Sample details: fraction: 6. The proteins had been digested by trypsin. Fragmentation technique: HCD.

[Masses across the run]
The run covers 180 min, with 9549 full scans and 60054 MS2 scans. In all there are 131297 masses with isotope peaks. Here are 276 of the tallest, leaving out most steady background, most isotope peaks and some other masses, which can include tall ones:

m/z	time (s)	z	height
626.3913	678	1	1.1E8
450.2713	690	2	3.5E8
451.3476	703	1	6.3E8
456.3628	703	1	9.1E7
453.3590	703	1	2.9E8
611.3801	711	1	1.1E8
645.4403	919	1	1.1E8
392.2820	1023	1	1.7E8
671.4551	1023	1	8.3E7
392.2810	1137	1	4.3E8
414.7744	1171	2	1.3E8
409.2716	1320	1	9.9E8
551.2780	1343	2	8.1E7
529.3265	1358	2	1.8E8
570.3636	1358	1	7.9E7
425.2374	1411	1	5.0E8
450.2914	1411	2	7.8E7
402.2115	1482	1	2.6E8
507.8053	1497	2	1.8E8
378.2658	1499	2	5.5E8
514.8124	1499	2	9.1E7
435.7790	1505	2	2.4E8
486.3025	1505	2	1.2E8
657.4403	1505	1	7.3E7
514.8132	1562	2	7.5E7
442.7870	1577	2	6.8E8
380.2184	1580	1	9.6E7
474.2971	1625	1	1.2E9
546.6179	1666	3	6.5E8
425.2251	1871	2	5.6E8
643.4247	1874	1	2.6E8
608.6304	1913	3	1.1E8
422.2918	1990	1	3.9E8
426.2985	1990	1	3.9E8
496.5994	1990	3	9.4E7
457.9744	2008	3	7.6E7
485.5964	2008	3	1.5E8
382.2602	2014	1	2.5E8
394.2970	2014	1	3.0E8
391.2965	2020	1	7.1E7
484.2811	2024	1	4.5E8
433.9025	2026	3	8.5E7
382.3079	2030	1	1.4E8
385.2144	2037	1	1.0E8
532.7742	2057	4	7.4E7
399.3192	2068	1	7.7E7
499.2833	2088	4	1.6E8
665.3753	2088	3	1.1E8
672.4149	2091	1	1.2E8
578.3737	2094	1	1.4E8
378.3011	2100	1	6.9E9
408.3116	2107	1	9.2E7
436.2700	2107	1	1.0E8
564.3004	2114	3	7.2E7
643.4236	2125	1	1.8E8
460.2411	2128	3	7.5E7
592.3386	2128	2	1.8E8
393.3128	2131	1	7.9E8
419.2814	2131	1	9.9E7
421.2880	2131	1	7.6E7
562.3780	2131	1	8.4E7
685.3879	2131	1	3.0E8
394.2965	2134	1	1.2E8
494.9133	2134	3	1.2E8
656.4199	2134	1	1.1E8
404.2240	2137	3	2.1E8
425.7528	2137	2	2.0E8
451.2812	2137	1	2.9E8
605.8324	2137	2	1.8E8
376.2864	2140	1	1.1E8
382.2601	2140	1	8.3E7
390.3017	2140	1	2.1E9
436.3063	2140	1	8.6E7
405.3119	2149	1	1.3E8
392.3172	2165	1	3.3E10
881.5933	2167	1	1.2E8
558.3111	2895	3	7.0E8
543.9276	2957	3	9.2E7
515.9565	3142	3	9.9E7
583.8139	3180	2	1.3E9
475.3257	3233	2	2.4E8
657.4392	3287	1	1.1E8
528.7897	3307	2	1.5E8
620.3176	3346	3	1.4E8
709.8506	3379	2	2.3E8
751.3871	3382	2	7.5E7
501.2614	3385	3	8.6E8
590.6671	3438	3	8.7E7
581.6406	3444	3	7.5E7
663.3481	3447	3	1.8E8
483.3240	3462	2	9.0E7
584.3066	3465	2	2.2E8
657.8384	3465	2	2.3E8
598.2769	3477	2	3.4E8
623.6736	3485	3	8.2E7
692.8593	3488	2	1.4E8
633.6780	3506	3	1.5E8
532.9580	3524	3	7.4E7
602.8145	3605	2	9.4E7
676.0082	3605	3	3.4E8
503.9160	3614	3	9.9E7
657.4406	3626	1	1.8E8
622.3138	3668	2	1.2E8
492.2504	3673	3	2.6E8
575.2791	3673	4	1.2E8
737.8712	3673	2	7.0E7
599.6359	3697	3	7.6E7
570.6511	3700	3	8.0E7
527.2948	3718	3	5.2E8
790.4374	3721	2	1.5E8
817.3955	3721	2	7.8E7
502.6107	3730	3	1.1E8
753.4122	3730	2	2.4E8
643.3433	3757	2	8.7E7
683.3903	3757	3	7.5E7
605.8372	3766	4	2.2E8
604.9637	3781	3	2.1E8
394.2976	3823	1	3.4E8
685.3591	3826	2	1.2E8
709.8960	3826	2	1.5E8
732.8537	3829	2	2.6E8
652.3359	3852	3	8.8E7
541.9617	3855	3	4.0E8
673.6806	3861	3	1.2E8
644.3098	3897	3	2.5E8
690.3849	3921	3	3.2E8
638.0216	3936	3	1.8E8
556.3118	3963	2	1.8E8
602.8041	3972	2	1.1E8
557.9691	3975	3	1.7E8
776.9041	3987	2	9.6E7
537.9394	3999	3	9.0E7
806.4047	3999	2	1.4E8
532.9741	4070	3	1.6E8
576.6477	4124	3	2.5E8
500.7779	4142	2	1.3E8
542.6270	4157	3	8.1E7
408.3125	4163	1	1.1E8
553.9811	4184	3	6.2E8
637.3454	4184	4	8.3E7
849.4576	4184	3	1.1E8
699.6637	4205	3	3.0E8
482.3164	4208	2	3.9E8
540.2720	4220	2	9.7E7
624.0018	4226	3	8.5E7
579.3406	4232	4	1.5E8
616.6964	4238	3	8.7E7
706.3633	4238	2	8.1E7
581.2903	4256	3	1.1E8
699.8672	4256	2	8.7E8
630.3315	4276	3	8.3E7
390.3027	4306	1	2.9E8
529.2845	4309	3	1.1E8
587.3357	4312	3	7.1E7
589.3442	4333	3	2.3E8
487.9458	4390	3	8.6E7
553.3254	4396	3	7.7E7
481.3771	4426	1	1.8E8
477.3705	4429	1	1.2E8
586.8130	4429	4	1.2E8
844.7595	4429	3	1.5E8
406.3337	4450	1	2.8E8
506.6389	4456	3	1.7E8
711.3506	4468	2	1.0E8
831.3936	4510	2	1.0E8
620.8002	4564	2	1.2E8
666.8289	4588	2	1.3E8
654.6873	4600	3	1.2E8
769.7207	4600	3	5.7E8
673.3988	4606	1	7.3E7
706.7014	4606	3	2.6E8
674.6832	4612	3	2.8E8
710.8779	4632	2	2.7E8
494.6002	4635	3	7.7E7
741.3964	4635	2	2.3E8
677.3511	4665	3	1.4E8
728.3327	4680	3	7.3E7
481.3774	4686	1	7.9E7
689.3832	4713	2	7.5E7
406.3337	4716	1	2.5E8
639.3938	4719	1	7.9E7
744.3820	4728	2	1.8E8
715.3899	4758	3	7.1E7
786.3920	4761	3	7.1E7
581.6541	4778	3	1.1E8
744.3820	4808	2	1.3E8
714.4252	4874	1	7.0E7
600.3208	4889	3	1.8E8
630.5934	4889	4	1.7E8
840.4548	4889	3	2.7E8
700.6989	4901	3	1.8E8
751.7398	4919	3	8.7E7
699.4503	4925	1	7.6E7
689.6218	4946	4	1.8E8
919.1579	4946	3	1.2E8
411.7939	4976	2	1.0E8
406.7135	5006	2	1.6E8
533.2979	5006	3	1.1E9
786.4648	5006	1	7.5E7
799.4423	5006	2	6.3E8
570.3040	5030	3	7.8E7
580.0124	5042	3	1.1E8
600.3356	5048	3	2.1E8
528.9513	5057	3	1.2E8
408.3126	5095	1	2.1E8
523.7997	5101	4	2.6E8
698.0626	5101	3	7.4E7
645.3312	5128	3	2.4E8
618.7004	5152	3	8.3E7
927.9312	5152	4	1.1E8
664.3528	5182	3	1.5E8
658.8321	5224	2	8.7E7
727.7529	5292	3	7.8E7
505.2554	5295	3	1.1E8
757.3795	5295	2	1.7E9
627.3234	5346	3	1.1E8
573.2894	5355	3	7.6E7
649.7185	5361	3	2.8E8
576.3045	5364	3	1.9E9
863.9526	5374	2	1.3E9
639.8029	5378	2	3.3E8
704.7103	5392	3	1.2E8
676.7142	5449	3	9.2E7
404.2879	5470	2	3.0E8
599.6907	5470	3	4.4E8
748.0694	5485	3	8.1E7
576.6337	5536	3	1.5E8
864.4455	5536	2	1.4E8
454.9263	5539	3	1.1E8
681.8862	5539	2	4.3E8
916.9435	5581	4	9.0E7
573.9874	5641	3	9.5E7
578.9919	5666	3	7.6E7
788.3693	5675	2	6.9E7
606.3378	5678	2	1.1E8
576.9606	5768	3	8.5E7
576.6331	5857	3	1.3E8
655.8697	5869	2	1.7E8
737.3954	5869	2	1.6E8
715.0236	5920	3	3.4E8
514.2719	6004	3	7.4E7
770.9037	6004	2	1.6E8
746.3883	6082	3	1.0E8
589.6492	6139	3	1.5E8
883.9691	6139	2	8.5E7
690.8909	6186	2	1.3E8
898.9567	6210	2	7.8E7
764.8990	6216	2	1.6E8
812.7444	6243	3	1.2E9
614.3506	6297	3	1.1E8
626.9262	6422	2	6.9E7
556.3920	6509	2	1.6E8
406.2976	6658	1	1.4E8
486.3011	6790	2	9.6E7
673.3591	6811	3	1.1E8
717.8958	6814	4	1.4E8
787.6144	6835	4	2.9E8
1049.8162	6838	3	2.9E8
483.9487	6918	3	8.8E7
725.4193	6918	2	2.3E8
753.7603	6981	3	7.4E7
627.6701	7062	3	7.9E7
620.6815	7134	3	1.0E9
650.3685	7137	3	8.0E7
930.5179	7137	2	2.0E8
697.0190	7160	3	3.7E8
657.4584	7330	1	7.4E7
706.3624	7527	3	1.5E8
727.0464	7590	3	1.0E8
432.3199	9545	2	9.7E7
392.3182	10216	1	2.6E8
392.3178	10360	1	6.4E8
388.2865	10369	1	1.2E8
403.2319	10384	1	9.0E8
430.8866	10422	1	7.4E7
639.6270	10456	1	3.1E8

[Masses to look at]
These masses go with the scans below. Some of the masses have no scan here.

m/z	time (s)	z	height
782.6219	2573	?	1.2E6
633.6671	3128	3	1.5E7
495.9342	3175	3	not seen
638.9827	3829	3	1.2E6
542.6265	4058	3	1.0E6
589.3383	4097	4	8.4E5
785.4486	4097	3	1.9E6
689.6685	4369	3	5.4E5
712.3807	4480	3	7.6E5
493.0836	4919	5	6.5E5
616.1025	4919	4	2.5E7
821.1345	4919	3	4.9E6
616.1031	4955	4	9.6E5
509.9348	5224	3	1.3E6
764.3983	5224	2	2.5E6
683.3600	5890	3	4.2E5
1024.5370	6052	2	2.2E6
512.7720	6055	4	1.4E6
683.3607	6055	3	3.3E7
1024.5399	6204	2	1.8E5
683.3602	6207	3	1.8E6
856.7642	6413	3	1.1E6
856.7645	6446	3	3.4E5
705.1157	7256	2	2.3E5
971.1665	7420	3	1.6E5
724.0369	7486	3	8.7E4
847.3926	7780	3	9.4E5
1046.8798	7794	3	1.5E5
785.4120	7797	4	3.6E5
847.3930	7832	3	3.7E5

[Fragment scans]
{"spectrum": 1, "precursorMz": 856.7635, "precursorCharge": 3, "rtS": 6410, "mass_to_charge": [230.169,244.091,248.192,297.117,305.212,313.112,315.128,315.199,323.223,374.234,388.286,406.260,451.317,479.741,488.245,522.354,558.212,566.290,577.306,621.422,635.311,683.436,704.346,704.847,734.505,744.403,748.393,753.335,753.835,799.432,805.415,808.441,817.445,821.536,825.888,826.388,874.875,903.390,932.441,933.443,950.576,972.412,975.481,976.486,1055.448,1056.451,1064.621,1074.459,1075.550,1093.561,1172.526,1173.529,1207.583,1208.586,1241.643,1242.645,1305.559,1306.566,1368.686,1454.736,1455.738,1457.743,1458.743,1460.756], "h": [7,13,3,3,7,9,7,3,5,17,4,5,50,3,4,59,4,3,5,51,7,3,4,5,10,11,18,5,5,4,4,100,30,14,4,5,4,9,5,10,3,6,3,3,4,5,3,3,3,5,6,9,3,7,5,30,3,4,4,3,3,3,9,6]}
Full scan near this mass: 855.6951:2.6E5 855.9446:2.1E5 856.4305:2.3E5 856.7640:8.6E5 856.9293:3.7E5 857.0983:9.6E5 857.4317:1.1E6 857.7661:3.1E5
Top candidate: (+304.21)-TC(+57.02)S(+79.97)IGSTVDQANESIVAK(+304.21)
Conf.: 99%
Annotated peaks: tag ion = 305.21, int DQA = 315.13, b1 = 406.26, y1 = 451.32, y2 = 522.35, b2 = 566.29, y3 = 621.42, b3-H3PO4 = 635.31, y4 = 734.51, b4-H3PO4 = 748.39, b5-H3PO4 = 805.42, y5 = 821.54, b5 = 903.39, y6 = 950.58, b6-H2O = 972.41, y7 = 1064.62, b8-H2O = 1172.53, b8-H2O M+1 = 1173.53, b9-H3PO4 = 1207.58, b9 = 1305.56, b9 M+1 = 1306.57

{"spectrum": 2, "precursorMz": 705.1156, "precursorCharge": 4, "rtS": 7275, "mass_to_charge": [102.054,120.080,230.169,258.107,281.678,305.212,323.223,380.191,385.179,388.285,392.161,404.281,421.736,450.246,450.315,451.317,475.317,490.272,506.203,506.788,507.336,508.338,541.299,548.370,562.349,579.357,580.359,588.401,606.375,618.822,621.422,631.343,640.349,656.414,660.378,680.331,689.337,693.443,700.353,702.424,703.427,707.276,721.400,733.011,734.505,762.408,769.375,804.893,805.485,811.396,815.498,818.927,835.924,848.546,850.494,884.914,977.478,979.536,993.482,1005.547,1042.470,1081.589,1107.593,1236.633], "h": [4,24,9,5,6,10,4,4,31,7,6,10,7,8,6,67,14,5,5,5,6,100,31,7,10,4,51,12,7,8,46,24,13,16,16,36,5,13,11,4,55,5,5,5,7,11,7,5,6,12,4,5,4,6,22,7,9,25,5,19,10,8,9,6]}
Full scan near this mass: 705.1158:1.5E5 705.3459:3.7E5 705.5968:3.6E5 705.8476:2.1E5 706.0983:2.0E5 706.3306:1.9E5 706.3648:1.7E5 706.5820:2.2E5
Top candidate: (+304.21)-LGTHEGLS(+79.97)PTPFM(+15.99)NSNLIGK(+304.21)
Conf.: 99%
Annotated peaks: Imm-E = 102.05, Imm-F = 120.08, tag ion = 305.21, int PFM(+15.99) = 392.16, b5++ = 421.74, b6++ = 450.25, y1 = 451.32, b2 = 475.32, int PFM(+15.99)N = 506.20, b7++ = 506.79, y2 = 508.34, b8-H3PO4++ = 541.30, a3 = 548.37, y3 = 621.42, b10-H3PO4++ = 640.35, b10-H2O++ = 680.33, b10++ = 689.34, int PFM(+15.99)NSN = 707.28, y4 = 734.51, b12-H3PO4++ = 762.41, b12++ = 811.40, b13-H3PO4++ = 835.92, y5 = 848.55, b13++ = 884.91, b16-H3PO4++ = 993.48, b16++ = 1042.47, b8-H3PO4 = 1081.59

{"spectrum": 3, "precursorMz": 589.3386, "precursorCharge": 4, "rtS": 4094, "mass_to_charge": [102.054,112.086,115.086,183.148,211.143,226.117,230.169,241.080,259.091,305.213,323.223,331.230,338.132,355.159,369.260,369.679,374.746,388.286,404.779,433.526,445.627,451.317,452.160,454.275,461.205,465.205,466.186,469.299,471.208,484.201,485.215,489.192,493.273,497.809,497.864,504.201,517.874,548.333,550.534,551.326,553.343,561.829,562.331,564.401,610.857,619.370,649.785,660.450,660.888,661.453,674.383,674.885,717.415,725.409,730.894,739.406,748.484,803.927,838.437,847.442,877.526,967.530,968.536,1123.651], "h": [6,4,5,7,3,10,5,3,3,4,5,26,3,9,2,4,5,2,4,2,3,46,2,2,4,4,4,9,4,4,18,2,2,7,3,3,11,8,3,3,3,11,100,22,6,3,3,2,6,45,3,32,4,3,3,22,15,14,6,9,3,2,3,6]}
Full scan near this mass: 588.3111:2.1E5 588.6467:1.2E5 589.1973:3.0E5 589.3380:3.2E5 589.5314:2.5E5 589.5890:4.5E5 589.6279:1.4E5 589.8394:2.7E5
Top candidate: (+304.21)-K(+304.21)AEGEPQEESPLK(+304.21)
Conf.: 99%
Annotated peaks: Imm-E = 102.05, int PL-CO = 183.15, int PL = 211.14, int PQ = 226.12, int EE-H2O = 241.08, int EE = 259.09, tag ion = 305.21, y3++ = 331.23, int EPQ = 355.16, b1++ = 369.26, y4++ = 374.75, b2++ = 404.78, y1 = 451.32, b3++ = 469.30, int EPQE = 484.20, b4++ = 497.81, b5++ = 562.33, y2 = 564.40, b6++ = 610.86, y3 = 661.45, b7++ = 674.89, b8-NH3++ = 730.89, b8++ = 739.41, y4 = 748.48, b9++ = 803.93, b10-H2O++ = 838.44, b10++ = 847.44, y5 = 877.53, b5 = 1123.65

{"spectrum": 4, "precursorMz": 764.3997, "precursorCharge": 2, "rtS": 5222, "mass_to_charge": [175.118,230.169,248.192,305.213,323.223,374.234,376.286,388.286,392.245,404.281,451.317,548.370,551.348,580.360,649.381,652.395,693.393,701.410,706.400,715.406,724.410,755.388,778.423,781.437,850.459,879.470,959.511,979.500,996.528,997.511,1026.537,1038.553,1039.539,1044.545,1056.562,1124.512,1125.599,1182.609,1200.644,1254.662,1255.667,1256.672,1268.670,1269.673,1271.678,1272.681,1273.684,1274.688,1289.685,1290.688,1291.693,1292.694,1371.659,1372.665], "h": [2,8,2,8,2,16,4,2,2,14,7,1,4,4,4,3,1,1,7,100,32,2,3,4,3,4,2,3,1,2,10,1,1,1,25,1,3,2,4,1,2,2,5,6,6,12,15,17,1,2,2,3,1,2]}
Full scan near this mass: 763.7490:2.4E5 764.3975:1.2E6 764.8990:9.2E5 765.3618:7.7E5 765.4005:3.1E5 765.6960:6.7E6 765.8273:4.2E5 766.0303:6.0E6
Top candidate: (+304.21)-VFTES(+79.97)EK(+304.21)
Conf.: 99%
Annotated peaks: tag ion = 305.21, a1 = 376.29, b1 = 404.28, y1 = 451.32, b2 = 551.35, y2 = 580.36, y3-H3PO4 = 649.38, b3 = 652.40, parent-H3PO4++ = 715.41, parent-H2O++ = 755.39, y4-H3PO4 = 778.42, b4 = 781.44, b5-H3PO4 = 850.46, y5-H3PO4 = 879.47, b6-H3PO4 = 979.50, y6-H3PO4 = 1026.54, y6 = 1124.51

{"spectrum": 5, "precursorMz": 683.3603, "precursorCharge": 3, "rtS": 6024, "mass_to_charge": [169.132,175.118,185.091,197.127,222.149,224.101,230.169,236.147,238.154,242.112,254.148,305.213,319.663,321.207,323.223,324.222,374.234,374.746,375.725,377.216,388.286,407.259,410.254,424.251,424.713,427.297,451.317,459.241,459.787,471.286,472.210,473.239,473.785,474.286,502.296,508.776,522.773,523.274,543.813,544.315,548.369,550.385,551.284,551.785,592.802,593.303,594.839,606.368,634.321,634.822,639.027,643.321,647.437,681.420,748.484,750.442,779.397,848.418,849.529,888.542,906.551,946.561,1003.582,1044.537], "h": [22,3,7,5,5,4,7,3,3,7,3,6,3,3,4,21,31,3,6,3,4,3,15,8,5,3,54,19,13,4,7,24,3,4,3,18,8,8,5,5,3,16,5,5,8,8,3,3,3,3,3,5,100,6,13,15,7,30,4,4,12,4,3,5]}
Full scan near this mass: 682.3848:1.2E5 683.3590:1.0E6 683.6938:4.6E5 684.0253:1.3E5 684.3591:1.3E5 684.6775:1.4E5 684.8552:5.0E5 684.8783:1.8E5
Top candidate: (+304.21)-S(+79.97)PPLS(+79.97)PVGTTPVK(+304.21)
Conf.: 99%
Annotated peaks: int PV-CO = 169.13, int PV = 197.13, int PVG = 254.15, tag ion = 305.21, y3++ = 324.22, y4++ = 374.75, y1 = 451.32, b2-H3PO4 = 471.29, b1 = 472.21, y2 = 550.39, y3 = 647.44, b4-H3PO4 = 681.42, y4 = 748.48, b4 = 779.40, b5-H3PO4 = 848.42, y5 = 849.53, y6-H2O = 888.54, y6 = 906.55, b7-H3PO4 = 1044.54

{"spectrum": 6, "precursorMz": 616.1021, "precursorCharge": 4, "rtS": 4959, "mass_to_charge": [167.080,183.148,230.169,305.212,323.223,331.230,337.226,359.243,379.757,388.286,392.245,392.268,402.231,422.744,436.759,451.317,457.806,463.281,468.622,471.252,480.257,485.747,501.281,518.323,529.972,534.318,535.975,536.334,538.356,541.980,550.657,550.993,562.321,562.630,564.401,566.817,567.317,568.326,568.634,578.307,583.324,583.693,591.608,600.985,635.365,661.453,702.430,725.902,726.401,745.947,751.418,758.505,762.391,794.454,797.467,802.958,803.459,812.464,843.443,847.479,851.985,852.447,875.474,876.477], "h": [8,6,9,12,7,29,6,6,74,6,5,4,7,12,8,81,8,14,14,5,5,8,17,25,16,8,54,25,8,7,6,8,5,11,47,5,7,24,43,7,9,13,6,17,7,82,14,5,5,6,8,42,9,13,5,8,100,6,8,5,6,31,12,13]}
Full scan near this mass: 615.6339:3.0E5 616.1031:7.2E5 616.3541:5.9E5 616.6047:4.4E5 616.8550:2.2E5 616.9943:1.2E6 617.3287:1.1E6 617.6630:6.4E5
Top candidate: (+304.21)-RK(+304.21)LS(+79.97)VGGDSDPPLK(+304.21)
Conf.: 95%
Annotated peaks: tag ion = 305.21, y3++ = 331.23, y4++ = 379.76, y1 = 451.32, b8+++ = 501.28, y2 = 564.40, b10+++ = 568.63, parent-H3PO4++++ = 591.61, b11+++ = 600.99, y3 = 661.45, b8-H3PO4++ = 702.43, b9-H3PO4++ = 745.95, b8++ = 751.42, y4 = 758.51, b10-H3PO4++ = 803.46, b10-H2O++ = 843.44, b11-H3PO4++ = 851.99, b10++ = 852.45

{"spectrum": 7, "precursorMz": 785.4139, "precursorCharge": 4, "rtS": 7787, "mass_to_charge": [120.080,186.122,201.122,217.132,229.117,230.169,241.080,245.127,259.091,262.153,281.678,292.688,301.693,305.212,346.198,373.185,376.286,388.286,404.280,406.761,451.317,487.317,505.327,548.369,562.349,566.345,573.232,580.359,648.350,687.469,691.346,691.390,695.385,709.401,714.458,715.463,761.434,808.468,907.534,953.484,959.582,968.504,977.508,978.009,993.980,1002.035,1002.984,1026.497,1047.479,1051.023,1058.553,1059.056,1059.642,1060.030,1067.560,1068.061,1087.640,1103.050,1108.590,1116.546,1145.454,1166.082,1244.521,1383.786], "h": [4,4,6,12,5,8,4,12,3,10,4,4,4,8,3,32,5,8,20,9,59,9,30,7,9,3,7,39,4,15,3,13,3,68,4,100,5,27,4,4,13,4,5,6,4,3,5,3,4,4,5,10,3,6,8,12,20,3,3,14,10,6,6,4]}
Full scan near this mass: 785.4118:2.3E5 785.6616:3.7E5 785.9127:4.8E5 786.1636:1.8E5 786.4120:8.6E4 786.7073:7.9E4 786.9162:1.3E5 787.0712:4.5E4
Top candidate: (+304.21)-VTPLPFQPQASS(+79.97)HETLNVVEEK(+304.21)
Conf.: 40%
Next best: (+304.21)-VTPLPFQPQAS(+79.97)SHETLNVVEEK(+304.21) [40%]; (+304.21)-VTPLPFQPQASSHET(+79.97)LNVVEEK(+304.21) [15%]
Annotated peaks under the best match: Imm-F = 120.08, int VE-CO = 201.12, int PF-CO = 217.13, int VE = 229.12, int EE-H2O = 241.08, int PF = 245.13, int EE = 259.09, y2-H2O++ = 281.68, tag ion = 305.21, y3-H2O++ = 346.20, int PFQ = 373.19, a1 = 376.29, b1 = 404.28, y1 = 451.32, b2-H2O = 487.32, b2 = 505.33, y2-H2O = 562.35, y2 = 580.36, a4 = 687.47, y3-H2O = 691.39, y3 = 709.40, b4 = 715.46, y4 = 808.47, y5 = 907.53, b6 = 959.58, y15-H3PO4++ = 977.51, y15-H3PO4++ M+1 = 978.01, b15-H2O++ = 993.98, b15++ = 1002.98, y15++ = 1026.50, b16-NH3++ = 1051.02, a7 = 1059.64, b17-H3PO4++ = 1067.56, b17-H3PO4++ M+1 = 1068.06, b7 = 1087.64, b17++ = 1116.55, b18++ = 1166.08, b10 = 1383.79

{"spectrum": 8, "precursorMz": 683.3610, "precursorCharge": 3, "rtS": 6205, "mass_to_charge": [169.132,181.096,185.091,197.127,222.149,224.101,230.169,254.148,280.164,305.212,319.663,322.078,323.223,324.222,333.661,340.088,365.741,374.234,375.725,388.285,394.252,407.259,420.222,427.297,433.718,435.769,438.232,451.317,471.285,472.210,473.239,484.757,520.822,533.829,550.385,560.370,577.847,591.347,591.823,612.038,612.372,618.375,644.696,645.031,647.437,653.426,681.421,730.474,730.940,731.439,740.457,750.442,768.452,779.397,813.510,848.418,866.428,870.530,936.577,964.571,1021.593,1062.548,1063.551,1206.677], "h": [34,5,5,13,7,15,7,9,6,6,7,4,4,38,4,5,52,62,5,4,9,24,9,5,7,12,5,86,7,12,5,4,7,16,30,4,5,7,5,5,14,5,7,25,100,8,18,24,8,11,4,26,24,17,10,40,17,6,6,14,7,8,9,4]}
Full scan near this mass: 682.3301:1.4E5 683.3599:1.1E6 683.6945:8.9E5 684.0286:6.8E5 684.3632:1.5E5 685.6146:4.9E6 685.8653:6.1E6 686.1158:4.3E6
Same precursor as scan 5, but 3 min later. A modification may sit on another residue here, which would move the fragments between the two sites. The peaks in common include scan 5's b1, b4, y1, y2, y3 and y3++.
Top candidate: (+304.21)-S(+79.97)PPLSPVGTT(+79.97)PVK(+304.21)
Conf.: 95%
Annotated peaks: int PV-CO = 169.13, int SP = 185.09, int PV = 197.13, int PVG = 254.15, tag ion = 305.21, int GTT(+79.97)-H2O = 322.08, y3++ = 324.22, int GTT(+79.97) = 340.09, y4-H3PO4++ = 365.74, y1 = 451.32, b2-H3PO4 = 471.29, b1 = 472.21, y6-H2O++ = 484.76, y2 = 550.39, int PPLSPV = 591.35, y8++ = 591.82, y3 = 647.44, b4-H3PO4 = 681.42, y4-H3PO4 = 730.47, b5-H3PO4 = 768.45, b4 = 779.40, b5-H2O = 848.42, b5 = 866.43, b7-H3PO4 = 964.57, b8-H3PO4 = 1021.59, b7 = 1062.55, b7 M+1 = 1063.55

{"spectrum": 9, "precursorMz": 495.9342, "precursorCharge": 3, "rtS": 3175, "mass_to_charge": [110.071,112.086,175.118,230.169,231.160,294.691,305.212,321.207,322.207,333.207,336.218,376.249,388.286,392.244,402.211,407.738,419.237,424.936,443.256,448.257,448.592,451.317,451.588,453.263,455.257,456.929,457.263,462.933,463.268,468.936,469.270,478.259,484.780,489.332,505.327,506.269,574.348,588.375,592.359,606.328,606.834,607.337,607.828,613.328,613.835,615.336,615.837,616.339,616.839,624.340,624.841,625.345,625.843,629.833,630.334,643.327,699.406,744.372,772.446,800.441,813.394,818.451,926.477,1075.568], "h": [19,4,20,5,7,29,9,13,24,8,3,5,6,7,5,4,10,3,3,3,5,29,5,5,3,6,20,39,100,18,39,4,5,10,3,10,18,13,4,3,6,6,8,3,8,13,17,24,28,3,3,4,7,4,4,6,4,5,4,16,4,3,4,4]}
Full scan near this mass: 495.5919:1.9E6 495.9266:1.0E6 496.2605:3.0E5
Top candidate: (+304.21)-SLS(+79.97)PEHK(+304.21)
Conf.: 99%
Annotated peaks: Imm-H = 110.07, y2++ = 294.69, tag ion = 305.21, b1 = 392.24, y4++ = 407.74, y1 = 451.32, b2 = 505.33, b3-H3PO4 = 574.35, y2 = 588.38, y3-H2O = 699.41, b5-H3PO4 = 800.44

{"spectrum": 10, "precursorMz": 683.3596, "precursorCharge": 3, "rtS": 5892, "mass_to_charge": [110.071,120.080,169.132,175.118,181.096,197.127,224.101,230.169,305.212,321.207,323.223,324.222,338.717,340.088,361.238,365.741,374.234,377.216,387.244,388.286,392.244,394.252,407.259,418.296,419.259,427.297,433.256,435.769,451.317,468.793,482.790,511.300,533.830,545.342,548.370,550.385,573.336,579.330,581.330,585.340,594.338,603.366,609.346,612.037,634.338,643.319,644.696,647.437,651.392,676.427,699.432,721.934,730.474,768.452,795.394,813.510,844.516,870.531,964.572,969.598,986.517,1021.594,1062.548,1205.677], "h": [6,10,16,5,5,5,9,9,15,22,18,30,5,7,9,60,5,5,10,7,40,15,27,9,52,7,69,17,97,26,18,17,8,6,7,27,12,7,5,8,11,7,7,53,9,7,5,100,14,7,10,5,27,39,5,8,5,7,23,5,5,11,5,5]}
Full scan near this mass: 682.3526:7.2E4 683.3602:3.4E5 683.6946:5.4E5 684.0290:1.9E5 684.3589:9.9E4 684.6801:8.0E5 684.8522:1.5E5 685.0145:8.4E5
Same precursor as scan 5, but 2 min earlier. A modification may sit on another residue here, which would move the fragments between the two sites. Recurring here: scan 5's y1, y2, y3 and y3++.
Top candidate: (+304.21)-SPPLS(+79.97)PVGTT(+79.97)PVK(+304.21)
Conf.: 98%
Annotated peaks: int PV-CO = 169.13, int PV = 197.13, tag ion = 305.21, y3++ = 324.22, int GTT(+79.97) = 340.09, y4-H3PO4++ = 365.74, b1 = 392.24, y1 = 451.32, y2 = 550.39, y3 = 647.44, b4 = 699.43, y4-H3PO4 = 730.47, b5-H3PO4 = 768.45, b7-H3PO4 = 964.57, y6 = 986.52, b8-H3PO4 = 1021.59, b7 = 1062.55

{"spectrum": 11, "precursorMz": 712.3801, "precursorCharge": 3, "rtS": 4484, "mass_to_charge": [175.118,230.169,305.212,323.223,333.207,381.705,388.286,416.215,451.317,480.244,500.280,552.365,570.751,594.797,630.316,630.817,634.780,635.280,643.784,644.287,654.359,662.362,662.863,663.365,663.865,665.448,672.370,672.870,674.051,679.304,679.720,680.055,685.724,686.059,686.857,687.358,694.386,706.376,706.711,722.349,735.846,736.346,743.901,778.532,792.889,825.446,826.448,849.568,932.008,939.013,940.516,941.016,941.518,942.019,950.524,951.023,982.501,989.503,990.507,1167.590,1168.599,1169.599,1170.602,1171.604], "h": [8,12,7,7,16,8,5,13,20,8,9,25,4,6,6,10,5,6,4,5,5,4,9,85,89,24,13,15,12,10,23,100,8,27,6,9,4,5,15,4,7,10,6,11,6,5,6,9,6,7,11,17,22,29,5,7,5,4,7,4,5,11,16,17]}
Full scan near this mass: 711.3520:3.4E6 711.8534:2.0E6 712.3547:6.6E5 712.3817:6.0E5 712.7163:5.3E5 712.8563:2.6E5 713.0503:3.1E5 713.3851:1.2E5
Top candidate: (+304.21)-GERDS(+79.97)QTQAILTK(+304.21)
Conf.: 98%
Annotated peaks: tag ion = 305.21, b4++ = 381.71, b5-H3PO4++ = 416.22, y1 = 451.32, b6-H3PO4++ = 480.24, y2 = 552.37, b7-H2O++ = 570.75, b8-H3PO4++ = 594.80, b9-H3PO4++ = 630.32, b8-H2O++ = 634.78, b8-H2O++ M+1 = 635.28, b8++ = 643.78, b8++ M+1 = 644.29, y3 = 665.45, b9++ = 679.30, parent-H3PO4+++ = 679.72, b10-H3PO4++ = 686.86, b10-H3PO4++ M+1 = 687.36, parent-H2O+++ = 706.38, parent-NH3+++ = 706.71, b10++ = 735.85, b10++ M+1 = 736.35, y4 = 778.53, y5 = 849.57

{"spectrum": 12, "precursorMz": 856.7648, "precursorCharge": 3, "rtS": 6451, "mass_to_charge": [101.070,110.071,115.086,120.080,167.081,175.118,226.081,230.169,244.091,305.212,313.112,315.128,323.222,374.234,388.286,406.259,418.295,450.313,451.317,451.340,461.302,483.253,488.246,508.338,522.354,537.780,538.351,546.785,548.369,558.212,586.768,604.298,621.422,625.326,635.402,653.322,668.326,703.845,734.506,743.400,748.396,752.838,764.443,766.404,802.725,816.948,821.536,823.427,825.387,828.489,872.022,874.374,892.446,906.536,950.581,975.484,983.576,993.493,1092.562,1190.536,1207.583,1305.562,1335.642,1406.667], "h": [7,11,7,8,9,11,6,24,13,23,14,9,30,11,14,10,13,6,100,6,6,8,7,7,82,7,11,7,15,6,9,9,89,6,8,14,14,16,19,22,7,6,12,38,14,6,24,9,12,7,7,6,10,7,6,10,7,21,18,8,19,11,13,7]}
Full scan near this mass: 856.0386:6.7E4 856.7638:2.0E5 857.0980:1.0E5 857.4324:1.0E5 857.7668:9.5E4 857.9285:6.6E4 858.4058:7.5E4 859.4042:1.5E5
The same precursor as scan 1. A modification may sit on another residue here, which would move the fragments between the two sites. The peaks in common include that scan's b1, b9, y1, y2, y3, y4, y5 and y6.
Top candidate: (+304.21)-TC(+57.02)SIGS(+79.97)TVDQANESIVAK(+304.21)
Conf.: 85%
Next best: (+304.21)-TC(+57.02)SIGST(+79.97)VDQANESIVAK(+304.21) [15%]
Annotated peaks under the best match: Imm-Q = 101.07, int DQ = 244.09, tag ion = 305.21, int DQA = 315.13, b1 = 406.26, y1 = 451.32, y2 = 522.35, y3 = 621.42, a3 = 625.33, b3 = 653.32, y4 = 734.51, b4-H2O = 748.40, b4 = 766.40, y5 = 821.54, b5 = 823.43, b6-H3PO4 = 892.45, y6 = 950.58, b7-H3PO4 = 993.49, b8-H3PO4 = 1092.56, b8 = 1190.54, b9-H3PO4 = 1207.58, b9 = 1305.56, b10-H3PO4 = 1335.64

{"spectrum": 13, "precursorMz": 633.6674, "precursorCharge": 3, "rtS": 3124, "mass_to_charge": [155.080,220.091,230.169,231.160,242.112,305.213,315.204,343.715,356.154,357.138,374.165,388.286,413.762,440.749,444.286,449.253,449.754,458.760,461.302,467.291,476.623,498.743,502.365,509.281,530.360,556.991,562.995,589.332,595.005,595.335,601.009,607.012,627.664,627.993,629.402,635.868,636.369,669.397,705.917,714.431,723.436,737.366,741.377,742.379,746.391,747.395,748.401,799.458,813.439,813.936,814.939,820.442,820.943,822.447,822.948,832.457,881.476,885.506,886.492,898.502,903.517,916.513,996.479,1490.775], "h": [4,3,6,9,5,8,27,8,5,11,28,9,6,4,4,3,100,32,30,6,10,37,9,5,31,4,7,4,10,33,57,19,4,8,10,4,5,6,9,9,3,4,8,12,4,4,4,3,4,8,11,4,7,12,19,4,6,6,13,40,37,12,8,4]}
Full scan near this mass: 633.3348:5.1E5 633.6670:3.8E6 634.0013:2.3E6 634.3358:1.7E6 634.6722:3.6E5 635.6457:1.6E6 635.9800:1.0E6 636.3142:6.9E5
Top candidate: (+304.21)-RVS(+79.97)GPDPK(+304.21)PGSN
Conf.: 99%
Annotated peaks: int GP = 155.08, y2 = 220.09, b1++ = 231.16, int PGS = 242.11, tag ion = 305.21, b3-H3PO4++ = 315.20, b4-H3PO4++ = 343.72, y4-H2O = 356.15, y4-NH3 = 357.14, y4 = 374.17, b6-H3PO4++ = 449.75, b6++ = 498.74, int PK(+304.21)-CO = 502.37, int PK(+304.21) = 530.36, parent-H3PO4+++ = 601.01, parent-H2O+++ = 627.66, parent-NH3+++ = 627.99, b3-H3PO4 = 629.40, b8-H3PO4++ = 714.43, y6-H2O = 885.51, y6-NH3 = 886.49, b6-H3PO4 = 898.50, y6 = 903.52, b6 = 996.48

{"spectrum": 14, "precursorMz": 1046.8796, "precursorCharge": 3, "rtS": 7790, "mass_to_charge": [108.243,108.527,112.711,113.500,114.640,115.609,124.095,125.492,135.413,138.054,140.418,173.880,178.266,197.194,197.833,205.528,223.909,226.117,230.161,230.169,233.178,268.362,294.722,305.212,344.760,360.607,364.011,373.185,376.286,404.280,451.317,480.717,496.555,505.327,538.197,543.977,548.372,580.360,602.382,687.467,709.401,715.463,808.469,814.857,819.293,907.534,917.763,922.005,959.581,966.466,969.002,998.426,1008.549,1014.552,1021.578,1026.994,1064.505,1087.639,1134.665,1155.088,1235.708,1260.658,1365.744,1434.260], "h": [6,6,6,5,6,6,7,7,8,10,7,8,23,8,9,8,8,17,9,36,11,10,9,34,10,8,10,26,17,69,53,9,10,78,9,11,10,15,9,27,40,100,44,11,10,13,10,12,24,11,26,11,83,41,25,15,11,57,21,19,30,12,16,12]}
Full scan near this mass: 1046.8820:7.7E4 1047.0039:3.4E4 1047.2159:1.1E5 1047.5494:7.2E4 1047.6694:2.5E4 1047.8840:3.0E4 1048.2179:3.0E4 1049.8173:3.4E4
Top candidate: (+304.21)-VTPLPFQPQASS(+79.97)HETLNVVEEK(+304.21)
Conf.: 55%
Next best: (+304.21)-VTPLPFQPQAS(+79.97)SHETLNVVEEK(+304.21) [45%]
Annotated peaks under the best match: int QP = 226.12, tag ion = 305.21, int PFQ = 373.19, a1 = 376.29, b1 = 404.28, y1 = 451.32, b2 = 505.33, y2 = 580.36, b3 = 602.38, a4 = 687.47, y3 = 709.40, b4 = 715.46, y4 = 808.47, y5 = 907.53, b6 = 959.58, y6 = 1021.58, b7 = 1087.64, y7 = 1134.67, y8 = 1235.71

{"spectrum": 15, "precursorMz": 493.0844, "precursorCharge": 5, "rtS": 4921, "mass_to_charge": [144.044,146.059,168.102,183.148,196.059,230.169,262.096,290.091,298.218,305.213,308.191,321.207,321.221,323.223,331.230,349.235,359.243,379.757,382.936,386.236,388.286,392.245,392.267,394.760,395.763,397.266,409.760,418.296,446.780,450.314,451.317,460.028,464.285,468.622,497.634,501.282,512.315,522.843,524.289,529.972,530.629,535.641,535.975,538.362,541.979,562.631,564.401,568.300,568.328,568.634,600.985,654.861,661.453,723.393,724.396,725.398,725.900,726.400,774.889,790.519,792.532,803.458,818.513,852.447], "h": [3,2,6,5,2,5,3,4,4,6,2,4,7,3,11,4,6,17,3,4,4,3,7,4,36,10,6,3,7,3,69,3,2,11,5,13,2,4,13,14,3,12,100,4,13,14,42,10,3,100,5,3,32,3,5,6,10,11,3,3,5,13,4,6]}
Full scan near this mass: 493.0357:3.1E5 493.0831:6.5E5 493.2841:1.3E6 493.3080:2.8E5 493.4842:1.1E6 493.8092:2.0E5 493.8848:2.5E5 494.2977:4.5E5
The same neutral mass as scan 6, in a different charge state. Shared peaks include that scan's b10++, b10+++, b11+++, y1, y2, y3, y3++ and y4++.
Top candidate: (+304.21)-RK(+304.21)LS(+79.97)VGGDSDPPLK(+304.21)
Conf.: 55%
Next best: (+304.21)-RK(+304.21)LSVGGDS(+79.97)DPPLK(+304.21) [15%]
Annotated peaks under the best match: tag ion = 305.21, y3++ = 331.23, y4++ = 379.76, y1 = 451.32, b8+++ = 501.28, b4-H3PO4++ = 538.36, y2 = 564.40, b10+++ = 568.63, b11+++ = 600.99, y3 = 661.45, b10-H3PO4++ = 803.46, b10++ = 852.45

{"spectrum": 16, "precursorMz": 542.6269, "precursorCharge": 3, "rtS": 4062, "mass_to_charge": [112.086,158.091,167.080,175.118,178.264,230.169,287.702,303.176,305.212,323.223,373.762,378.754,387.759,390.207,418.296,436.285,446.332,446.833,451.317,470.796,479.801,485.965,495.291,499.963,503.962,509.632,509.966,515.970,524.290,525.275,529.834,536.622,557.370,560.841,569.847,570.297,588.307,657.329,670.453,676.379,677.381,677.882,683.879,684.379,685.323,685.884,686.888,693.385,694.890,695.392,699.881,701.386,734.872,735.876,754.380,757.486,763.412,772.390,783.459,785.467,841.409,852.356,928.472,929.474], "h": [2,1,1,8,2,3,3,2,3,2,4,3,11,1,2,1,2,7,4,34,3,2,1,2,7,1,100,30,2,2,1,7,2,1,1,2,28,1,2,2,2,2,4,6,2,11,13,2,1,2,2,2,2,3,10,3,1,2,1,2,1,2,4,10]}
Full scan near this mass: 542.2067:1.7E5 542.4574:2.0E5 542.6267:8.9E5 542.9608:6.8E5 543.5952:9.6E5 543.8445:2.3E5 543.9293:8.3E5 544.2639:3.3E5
Top candidate: (+304.21)-LRLSPS(+79.97)PTSQR
Conf.: 99%
Annotated peaks: Imm-R-NH3 = 112.09, y1-NH3 = 158.09, y1 = 175.12, b2++ = 287.70, y2 = 303.18, tag ion = 305.21, b4-H2O++ = 378.75, b4++ = 387.76, y3 = 390.21, b1 = 418.30, b5++ = 436.29, b6-H3PO4++ = 470.80, parent-H3PO4+++ = 509.97, parent-H2O+++ = 536.62, b2-NH3 = 557.37, b8-H3PO4++ = 569.85, y5-H2O = 570.30, y5 = 588.31, y6-H3PO4 = 657.33, b3-NH3 = 670.45, y7-H3PO4 = 754.38, b4-NH3 = 757.49, y8-H3PO4 = 841.41, y7 = 852.36

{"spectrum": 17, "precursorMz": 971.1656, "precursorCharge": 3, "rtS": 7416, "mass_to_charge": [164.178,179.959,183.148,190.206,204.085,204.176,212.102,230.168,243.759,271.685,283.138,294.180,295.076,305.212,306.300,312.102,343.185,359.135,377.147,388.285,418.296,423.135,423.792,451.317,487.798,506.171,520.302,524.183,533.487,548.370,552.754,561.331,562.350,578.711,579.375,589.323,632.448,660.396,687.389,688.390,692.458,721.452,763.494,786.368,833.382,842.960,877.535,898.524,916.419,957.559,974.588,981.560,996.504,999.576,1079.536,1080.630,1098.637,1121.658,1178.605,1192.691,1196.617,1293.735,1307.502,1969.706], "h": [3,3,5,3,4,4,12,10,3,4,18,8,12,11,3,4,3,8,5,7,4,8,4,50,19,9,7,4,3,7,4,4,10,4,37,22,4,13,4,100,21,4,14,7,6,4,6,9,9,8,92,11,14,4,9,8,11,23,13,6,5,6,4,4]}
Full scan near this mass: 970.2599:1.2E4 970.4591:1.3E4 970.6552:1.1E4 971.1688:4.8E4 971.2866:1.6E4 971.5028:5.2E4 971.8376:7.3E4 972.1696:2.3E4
Top candidate: (+304.21)-SQS(+79.97)VPLTVMM(+15.99)QTAYPNALQK(+304.21)
Conf.: 60%
Next best: (+304.21)-SQS(+79.97)VPLTVM(+15.99)MQTAYPNALQK(+304.21) [40%]
Annotated peaks under the best match: int PN = 212.10, int PNA = 283.14, tag ion = 305.21, int M(+15.99)QT-H2O = 359.14, int M(+15.99)QT = 377.15, y1 = 451.32, y6++ = 487.80, b2 = 520.30, y2-NH3 = 562.35, y2 = 579.38, b3-H3PO4 = 589.32, b4-H3PO4 = 688.39, y3 = 692.46, y4 = 763.49, b4 = 786.37, y5 = 877.54, b6-H3PO4 = 898.52, y6-NH3 = 957.56, y6 = 974.59, b6 = 996.50, b7-H3PO4 = 999.58, b7-H2O = 1079.54, b8-H3PO4 = 1098.64, b8-H2O = 1178.61, b8 = 1196.62

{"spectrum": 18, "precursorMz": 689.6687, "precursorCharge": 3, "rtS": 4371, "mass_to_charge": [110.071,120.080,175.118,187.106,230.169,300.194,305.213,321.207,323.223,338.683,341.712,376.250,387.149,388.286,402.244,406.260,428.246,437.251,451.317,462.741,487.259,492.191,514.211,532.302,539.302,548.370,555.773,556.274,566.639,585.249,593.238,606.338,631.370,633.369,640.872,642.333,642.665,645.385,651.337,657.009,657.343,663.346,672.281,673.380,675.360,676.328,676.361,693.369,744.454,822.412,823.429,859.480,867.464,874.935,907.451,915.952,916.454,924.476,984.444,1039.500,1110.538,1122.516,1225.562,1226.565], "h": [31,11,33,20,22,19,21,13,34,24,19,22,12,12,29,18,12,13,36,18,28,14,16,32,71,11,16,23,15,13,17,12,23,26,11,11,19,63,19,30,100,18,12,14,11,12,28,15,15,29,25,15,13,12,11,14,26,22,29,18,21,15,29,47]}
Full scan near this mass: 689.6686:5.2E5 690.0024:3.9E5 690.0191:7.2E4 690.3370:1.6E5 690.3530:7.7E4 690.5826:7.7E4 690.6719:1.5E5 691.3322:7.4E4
Top candidate: (+304.21)-GTS(+79.97)LVDADTFHHQVR
Conf.: 75%
Next best: (+304.21)-GT(+79.97)SLVDADTFHHQVR [20%]
Annotated peaks under the best match: Imm-H = 110.07, Imm-F = 120.08, y1 = 175.12, tag ion = 305.21, y5++ = 338.68, y3 = 402.24, y7++ = 462.74, b3-H3PO4 = 532.30, y4 = 539.30, y9++ = 555.77, b4-H3PO4 = 645.39, parent-H3PO4+++ = 657.01, y5 = 676.36, b5-H3PO4 = 744.45, y6 = 823.43, b6-H3PO4 = 859.48, y7-NH3 = 907.45, y7 = 924.48, y8 = 1039.50, y9 = 1110.54, y10 = 1225.56, b9-H2O = 1226.57

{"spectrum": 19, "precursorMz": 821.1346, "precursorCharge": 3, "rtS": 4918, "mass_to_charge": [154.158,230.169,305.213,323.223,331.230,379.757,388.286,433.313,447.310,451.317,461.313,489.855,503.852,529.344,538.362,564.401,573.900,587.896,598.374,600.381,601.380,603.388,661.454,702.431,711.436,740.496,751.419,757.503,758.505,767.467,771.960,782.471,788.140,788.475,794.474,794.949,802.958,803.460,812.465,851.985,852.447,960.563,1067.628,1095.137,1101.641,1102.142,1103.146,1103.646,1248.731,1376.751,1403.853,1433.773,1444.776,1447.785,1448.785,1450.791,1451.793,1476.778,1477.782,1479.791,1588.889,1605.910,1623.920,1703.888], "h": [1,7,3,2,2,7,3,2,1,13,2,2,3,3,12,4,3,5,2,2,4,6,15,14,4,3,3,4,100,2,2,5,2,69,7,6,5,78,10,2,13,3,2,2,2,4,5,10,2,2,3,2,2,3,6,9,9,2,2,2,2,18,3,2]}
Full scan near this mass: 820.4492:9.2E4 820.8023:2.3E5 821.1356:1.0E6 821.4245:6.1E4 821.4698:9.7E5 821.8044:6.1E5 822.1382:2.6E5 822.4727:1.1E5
Same neutral mass as scan 6, in a different charge state. Recurring here: scan 6's b8++, b10++, y1, y2, y3, y3++, y4 and y4++.
Top candidate: (+304.21)-RK(+304.21)LS(+79.97)VGGDSDPPLK(+304.21)
Conf.: 99%
Annotated peaks: tag ion = 305.21, y3++ = 331.23, y4++ = 379.76, b2++ = 447.31, y1 = 451.32, b1 = 461.31, b3++ = 503.85, b4-H3PO4++ = 538.36, y2 = 564.40, b5-H3PO4++ = 587.90, y3 = 661.45, b8-H3PO4++ = 702.43, y4-H2O = 740.50, b8++ = 751.42, y4 = 758.51, parent-H3PO4+++ = 788.48, b10-H3PO4++ = 803.46, b11-H3PO4++ = 851.99, b10++ = 852.45, y6 = 960.56, b8-H3PO4 = 1403.85, b10-H3PO4 = 1605.91, b10 = 1703.89

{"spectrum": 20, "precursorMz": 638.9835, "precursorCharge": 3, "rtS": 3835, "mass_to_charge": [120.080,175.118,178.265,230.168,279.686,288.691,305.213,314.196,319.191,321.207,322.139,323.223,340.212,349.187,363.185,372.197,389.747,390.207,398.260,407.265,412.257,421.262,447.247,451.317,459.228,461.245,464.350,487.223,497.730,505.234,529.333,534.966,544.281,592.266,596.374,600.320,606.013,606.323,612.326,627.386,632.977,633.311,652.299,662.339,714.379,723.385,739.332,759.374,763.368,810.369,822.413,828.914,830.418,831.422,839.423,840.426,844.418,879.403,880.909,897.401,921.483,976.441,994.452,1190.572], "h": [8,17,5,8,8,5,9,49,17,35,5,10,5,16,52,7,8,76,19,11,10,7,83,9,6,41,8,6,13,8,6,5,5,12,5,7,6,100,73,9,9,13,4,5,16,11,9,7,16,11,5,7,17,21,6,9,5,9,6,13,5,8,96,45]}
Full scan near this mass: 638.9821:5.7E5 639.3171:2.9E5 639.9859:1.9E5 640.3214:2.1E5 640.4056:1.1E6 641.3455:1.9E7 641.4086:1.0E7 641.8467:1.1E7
Top candidate: (+304.21)-PRS(+79.97)PVPSAFSDQSR
Conf.: 99%
Annotated peaks: Imm-F = 120.08, y1 = 175.12, b2++ = 279.69, tag ion = 305.21, b3-H3PO4++ = 314.20, b3++ = 363.19, y3-H2O = 372.20, y3 = 390.21, b5-H3PO4++ = 412.26, b5++ = 461.25, y4-H2O = 487.22, y9++ = 497.73, y4 = 505.23, b7-H2O++ = 544.28, y5 = 592.27, parent-H3PO4+++ = 606.32, b3-H3PO4 = 627.39, parent-H2O+++ = 632.98, parent-NH3+++ = 633.31, b9++ = 662.34, b11-H3PO4++ = 714.38, y6 = 739.33, b11++ = 763.37, y7 = 810.37, b4 = 822.41, y8 = 897.40, b5 = 921.48, y9-H2O = 976.44, y9 = 994.45, y11 = 1190.57

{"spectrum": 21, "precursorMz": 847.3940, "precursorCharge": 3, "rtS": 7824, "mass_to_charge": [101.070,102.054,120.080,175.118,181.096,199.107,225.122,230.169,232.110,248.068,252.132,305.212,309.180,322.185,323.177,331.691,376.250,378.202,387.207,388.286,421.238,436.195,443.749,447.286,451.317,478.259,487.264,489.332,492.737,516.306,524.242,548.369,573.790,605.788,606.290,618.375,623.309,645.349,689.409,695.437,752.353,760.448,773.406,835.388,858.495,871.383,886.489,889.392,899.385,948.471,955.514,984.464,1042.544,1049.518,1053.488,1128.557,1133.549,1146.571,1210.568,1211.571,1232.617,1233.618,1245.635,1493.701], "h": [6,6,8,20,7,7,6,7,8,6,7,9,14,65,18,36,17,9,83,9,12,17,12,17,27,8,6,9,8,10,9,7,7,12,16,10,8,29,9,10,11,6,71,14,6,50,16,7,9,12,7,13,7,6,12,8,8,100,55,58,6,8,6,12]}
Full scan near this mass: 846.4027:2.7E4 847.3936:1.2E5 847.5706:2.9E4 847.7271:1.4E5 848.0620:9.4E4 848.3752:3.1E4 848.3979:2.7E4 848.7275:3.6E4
Top candidate: (+304.21)-AAS(+79.97)EQISC(+57.02)VPTLM(+15.99)EVSDFR
Conf.: 99%
Annotated peaks: Imm-Q = 101.07, Imm-E = 102.05, Imm-F = 120.08, y1 = 175.12, int PT-H2O = 181.10, int PT = 199.11, int SC(+57.02) = 248.07, tag ion = 305.21, y2 = 322.19, b1 = 376.25, b2 = 447.29, b3-H3PO4 = 516.31, y4 = 524.24, y10-CH4SO++ = 573.79, y10++ = 605.79, y5-NH3 = 606.29, y5 = 623.31, b4-H3PO4 = 645.35, y6 = 752.35, b5-H3PO4 = 773.41, y14++ = 835.39, b5 = 871.38, b6-H3PO4 = 886.49, y7 = 899.39, y8-CH4SO = 948.47, b6 = 984.46, y9-CH4SO = 1049.52, b7-H2O = 1053.49, b8-H3PO4 = 1133.55, y10-CH4SO = 1146.57, y10 = 1210.57, y10 M+1 = 1211.57, b9-H3PO4 = 1232.62, b9-H3PO4 M+1 = 1233.62, y11-CH4SO = 1245.64

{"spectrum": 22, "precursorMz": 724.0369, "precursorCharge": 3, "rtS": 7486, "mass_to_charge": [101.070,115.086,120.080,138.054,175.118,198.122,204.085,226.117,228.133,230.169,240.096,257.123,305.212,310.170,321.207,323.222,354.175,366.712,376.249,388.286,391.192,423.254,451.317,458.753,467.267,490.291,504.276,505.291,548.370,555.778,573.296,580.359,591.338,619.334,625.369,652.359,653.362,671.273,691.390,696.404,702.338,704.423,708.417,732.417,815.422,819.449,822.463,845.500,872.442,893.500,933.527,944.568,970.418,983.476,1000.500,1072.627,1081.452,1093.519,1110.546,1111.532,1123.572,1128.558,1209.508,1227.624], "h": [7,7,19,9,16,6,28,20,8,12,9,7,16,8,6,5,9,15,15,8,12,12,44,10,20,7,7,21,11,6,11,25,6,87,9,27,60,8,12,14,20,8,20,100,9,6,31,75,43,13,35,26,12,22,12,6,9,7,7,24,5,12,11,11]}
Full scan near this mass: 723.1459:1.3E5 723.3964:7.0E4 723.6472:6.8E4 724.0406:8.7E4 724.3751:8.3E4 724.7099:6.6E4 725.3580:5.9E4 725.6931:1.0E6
Top candidate: (+304.21)-ANEILVQQGLES(+79.97)LTDR
Conf.: 99%
Annotated peaks: Imm-Q = 101.07, y1 = 175.12, int VQ = 228.13, int QQ = 257.12, tag ion = 305.21, b1 = 376.25, y3 = 391.19, b2 = 490.29, y4 = 504.28, y5-H3PO4 = 573.30, a3 = 591.34, b3 = 619.33, y5 = 671.27, y6-H3PO4 = 702.34, a4 = 704.42, b4 = 732.42, y7-H3PO4 = 815.42, b5 = 845.50, y8-H3PO4 = 872.44, b6 = 944.57, y8 = 970.42, y9-H3PO4 = 1000.50, b7 = 1072.63, y9-NH3 = 1081.45, y10-H3PO4 = 1128.56, y10-NH3 = 1209.51, y11-H3PO4 = 1227.62

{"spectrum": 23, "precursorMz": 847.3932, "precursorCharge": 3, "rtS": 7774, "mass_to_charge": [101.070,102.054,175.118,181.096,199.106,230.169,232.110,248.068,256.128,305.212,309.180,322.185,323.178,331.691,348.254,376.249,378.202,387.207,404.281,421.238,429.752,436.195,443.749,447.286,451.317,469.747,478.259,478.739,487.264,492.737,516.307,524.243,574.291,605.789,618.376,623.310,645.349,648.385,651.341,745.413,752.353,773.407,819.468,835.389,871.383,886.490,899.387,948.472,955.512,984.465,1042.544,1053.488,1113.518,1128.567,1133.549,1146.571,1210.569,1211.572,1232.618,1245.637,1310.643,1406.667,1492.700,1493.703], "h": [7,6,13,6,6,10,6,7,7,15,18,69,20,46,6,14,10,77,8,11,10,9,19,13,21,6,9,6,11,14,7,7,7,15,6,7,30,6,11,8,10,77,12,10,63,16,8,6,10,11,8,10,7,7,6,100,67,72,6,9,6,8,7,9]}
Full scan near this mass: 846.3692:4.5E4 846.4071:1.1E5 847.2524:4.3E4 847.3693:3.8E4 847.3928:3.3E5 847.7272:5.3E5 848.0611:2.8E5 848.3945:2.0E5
Same precursor as scan 21. Shared peaks include that scan's y2, y4, y5, y6, y7, y10, y10++ and y14++.
Top candidate: (+304.21)-AAS(+79.97)EQISC(+57.02)VPTLM(+15.99)EVSDFR
Conf.: 98%
Annotated peaks: Imm-Q = 101.07, Imm-E = 102.05, y1 = 175.12, int PT-H2O = 181.10, int PT = 199.11, int SC(+57.02) = 248.07, tag ion = 305.21, y2 = 322.19, a1 = 348.25, b1 = 376.25, b2 = 447.29, b3-H3PO4 = 516.31, y4 = 524.24, y10++ = 605.79, y5 = 623.31, b4-H3PO4 = 645.35, y6 = 752.35, b5-H3PO4 = 773.41, y14++ = 835.39, b5 = 871.38, b6-H3PO4 = 886.49, y7 = 899.39, y8-CH4SO = 948.47, b6 = 984.47, b7-H2O = 1053.49, y9 = 1113.52, b8-H3PO4 = 1133.55, y10-CH4SO = 1146.57, y10 = 1210.57, y10 M+1 = 1211.57, b9-H3PO4 = 1232.62, y11-CH4SO = 1245.64, y13-CH4SO = 1492.70, y13-CH4SO M+1 = 1493.70

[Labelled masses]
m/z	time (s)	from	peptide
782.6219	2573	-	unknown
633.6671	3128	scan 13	(+304.21)-RVS(+79.97)GPDPK(+304.21)PGSN
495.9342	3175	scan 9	(+304.21)-SLS(+79.97)PEHK(+304.21)
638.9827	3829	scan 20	(+304.21)-PRS(+79.97)PVPSAFSDQSR
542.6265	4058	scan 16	(+304.21)-LRLSPS(+79.97)PTSQR
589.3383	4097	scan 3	(+304.21)-K(+304.21)AEGEPQEESPLK(+304.21)
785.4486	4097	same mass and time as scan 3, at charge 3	(+304.21)-K(+304.21)AEGEPQEESPLK(+304.21)
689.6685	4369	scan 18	(+304.21)-GTS(+79.97)LVDADTFHHQVR (site uncertain)
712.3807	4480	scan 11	(+304.21)-GERDS(+79.97)QTQAILTK(+304.21)
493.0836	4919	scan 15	(+304.21)-RK(+304.21)LS(+79.97)VGGDSDPPLK(+304.21) (uncertain)
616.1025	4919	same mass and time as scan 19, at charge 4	(+304.21)-RK(+304.21)LS(+79.97)VGGDSDPPLK(+304.21)
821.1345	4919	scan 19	(+304.21)-RK(+304.21)LS(+79.97)VGGDSDPPLK(+304.21)
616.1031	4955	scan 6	(+304.21)-RK(+304.21)LS(+79.97)VGGDSDPPLK(+304.21)
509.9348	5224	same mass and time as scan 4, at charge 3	(+304.21)-VFTES(+79.97)EK(+304.21)
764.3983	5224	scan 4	(+304.21)-VFTES(+79.97)EK(+304.21)
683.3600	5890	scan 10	(+304.21)-SPPLS(+79.97)PVGTT(+79.97)PVK(+304.21)
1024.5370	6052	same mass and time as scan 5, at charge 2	(+304.21)-S(+79.97)PPLS(+79.97)PVGTTPVK(+304.21)
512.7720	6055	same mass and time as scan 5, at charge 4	(+304.21)-S(+79.97)PPLS(+79.97)PVGTTPVK(+304.21)
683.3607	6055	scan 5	(+304.21)-S(+79.97)PPLS(+79.97)PVGTTPVK(+304.21)
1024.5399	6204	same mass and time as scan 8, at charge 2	(+304.21)-S(+79.97)PPLSPVGTT(+79.97)PVK(+304.21)
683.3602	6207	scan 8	(+304.21)-S(+79.97)PPLSPVGTT(+79.97)PVK(+304.21)
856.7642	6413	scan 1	(+304.21)-TC(+57.02)S(+79.97)IGSTVDQANESIVAK(+304.21)
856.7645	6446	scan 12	(+304.21)-TC(+57.02)SIGS(+79.97)TVDQANESIVAK(+304.21) (site uncertain)
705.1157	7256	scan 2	(+304.21)-LGTHEGLS(+79.97)PTPFM(+15.99)NSNLIGK(+304.21)
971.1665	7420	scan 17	(+304.21)-SQS(+79.97)VPLTVMM(+15.99)QTAYPNALQK(+304.21) (site uncertain)
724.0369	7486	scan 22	(+304.21)-ANEILVQQGLES(+79.97)LTDR
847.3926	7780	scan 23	(+304.21)-AAS(+79.97)EQISC(+57.02)VPTLM(+15.99)EVSDFR
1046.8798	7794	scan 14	(+304.21)-VTPLPFQPQASS(+79.97)HETLNVVEEK(+304.21) (site uncertain)
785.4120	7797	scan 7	(+304.21)-VTPLPFQPQASS(+79.97)HETLNVVEEK(+304.21) (site uncertain)
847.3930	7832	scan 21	(+304.21)-AAS(+79.97)EQISC(+57.02)VPTLM(+15.99)EVSDFR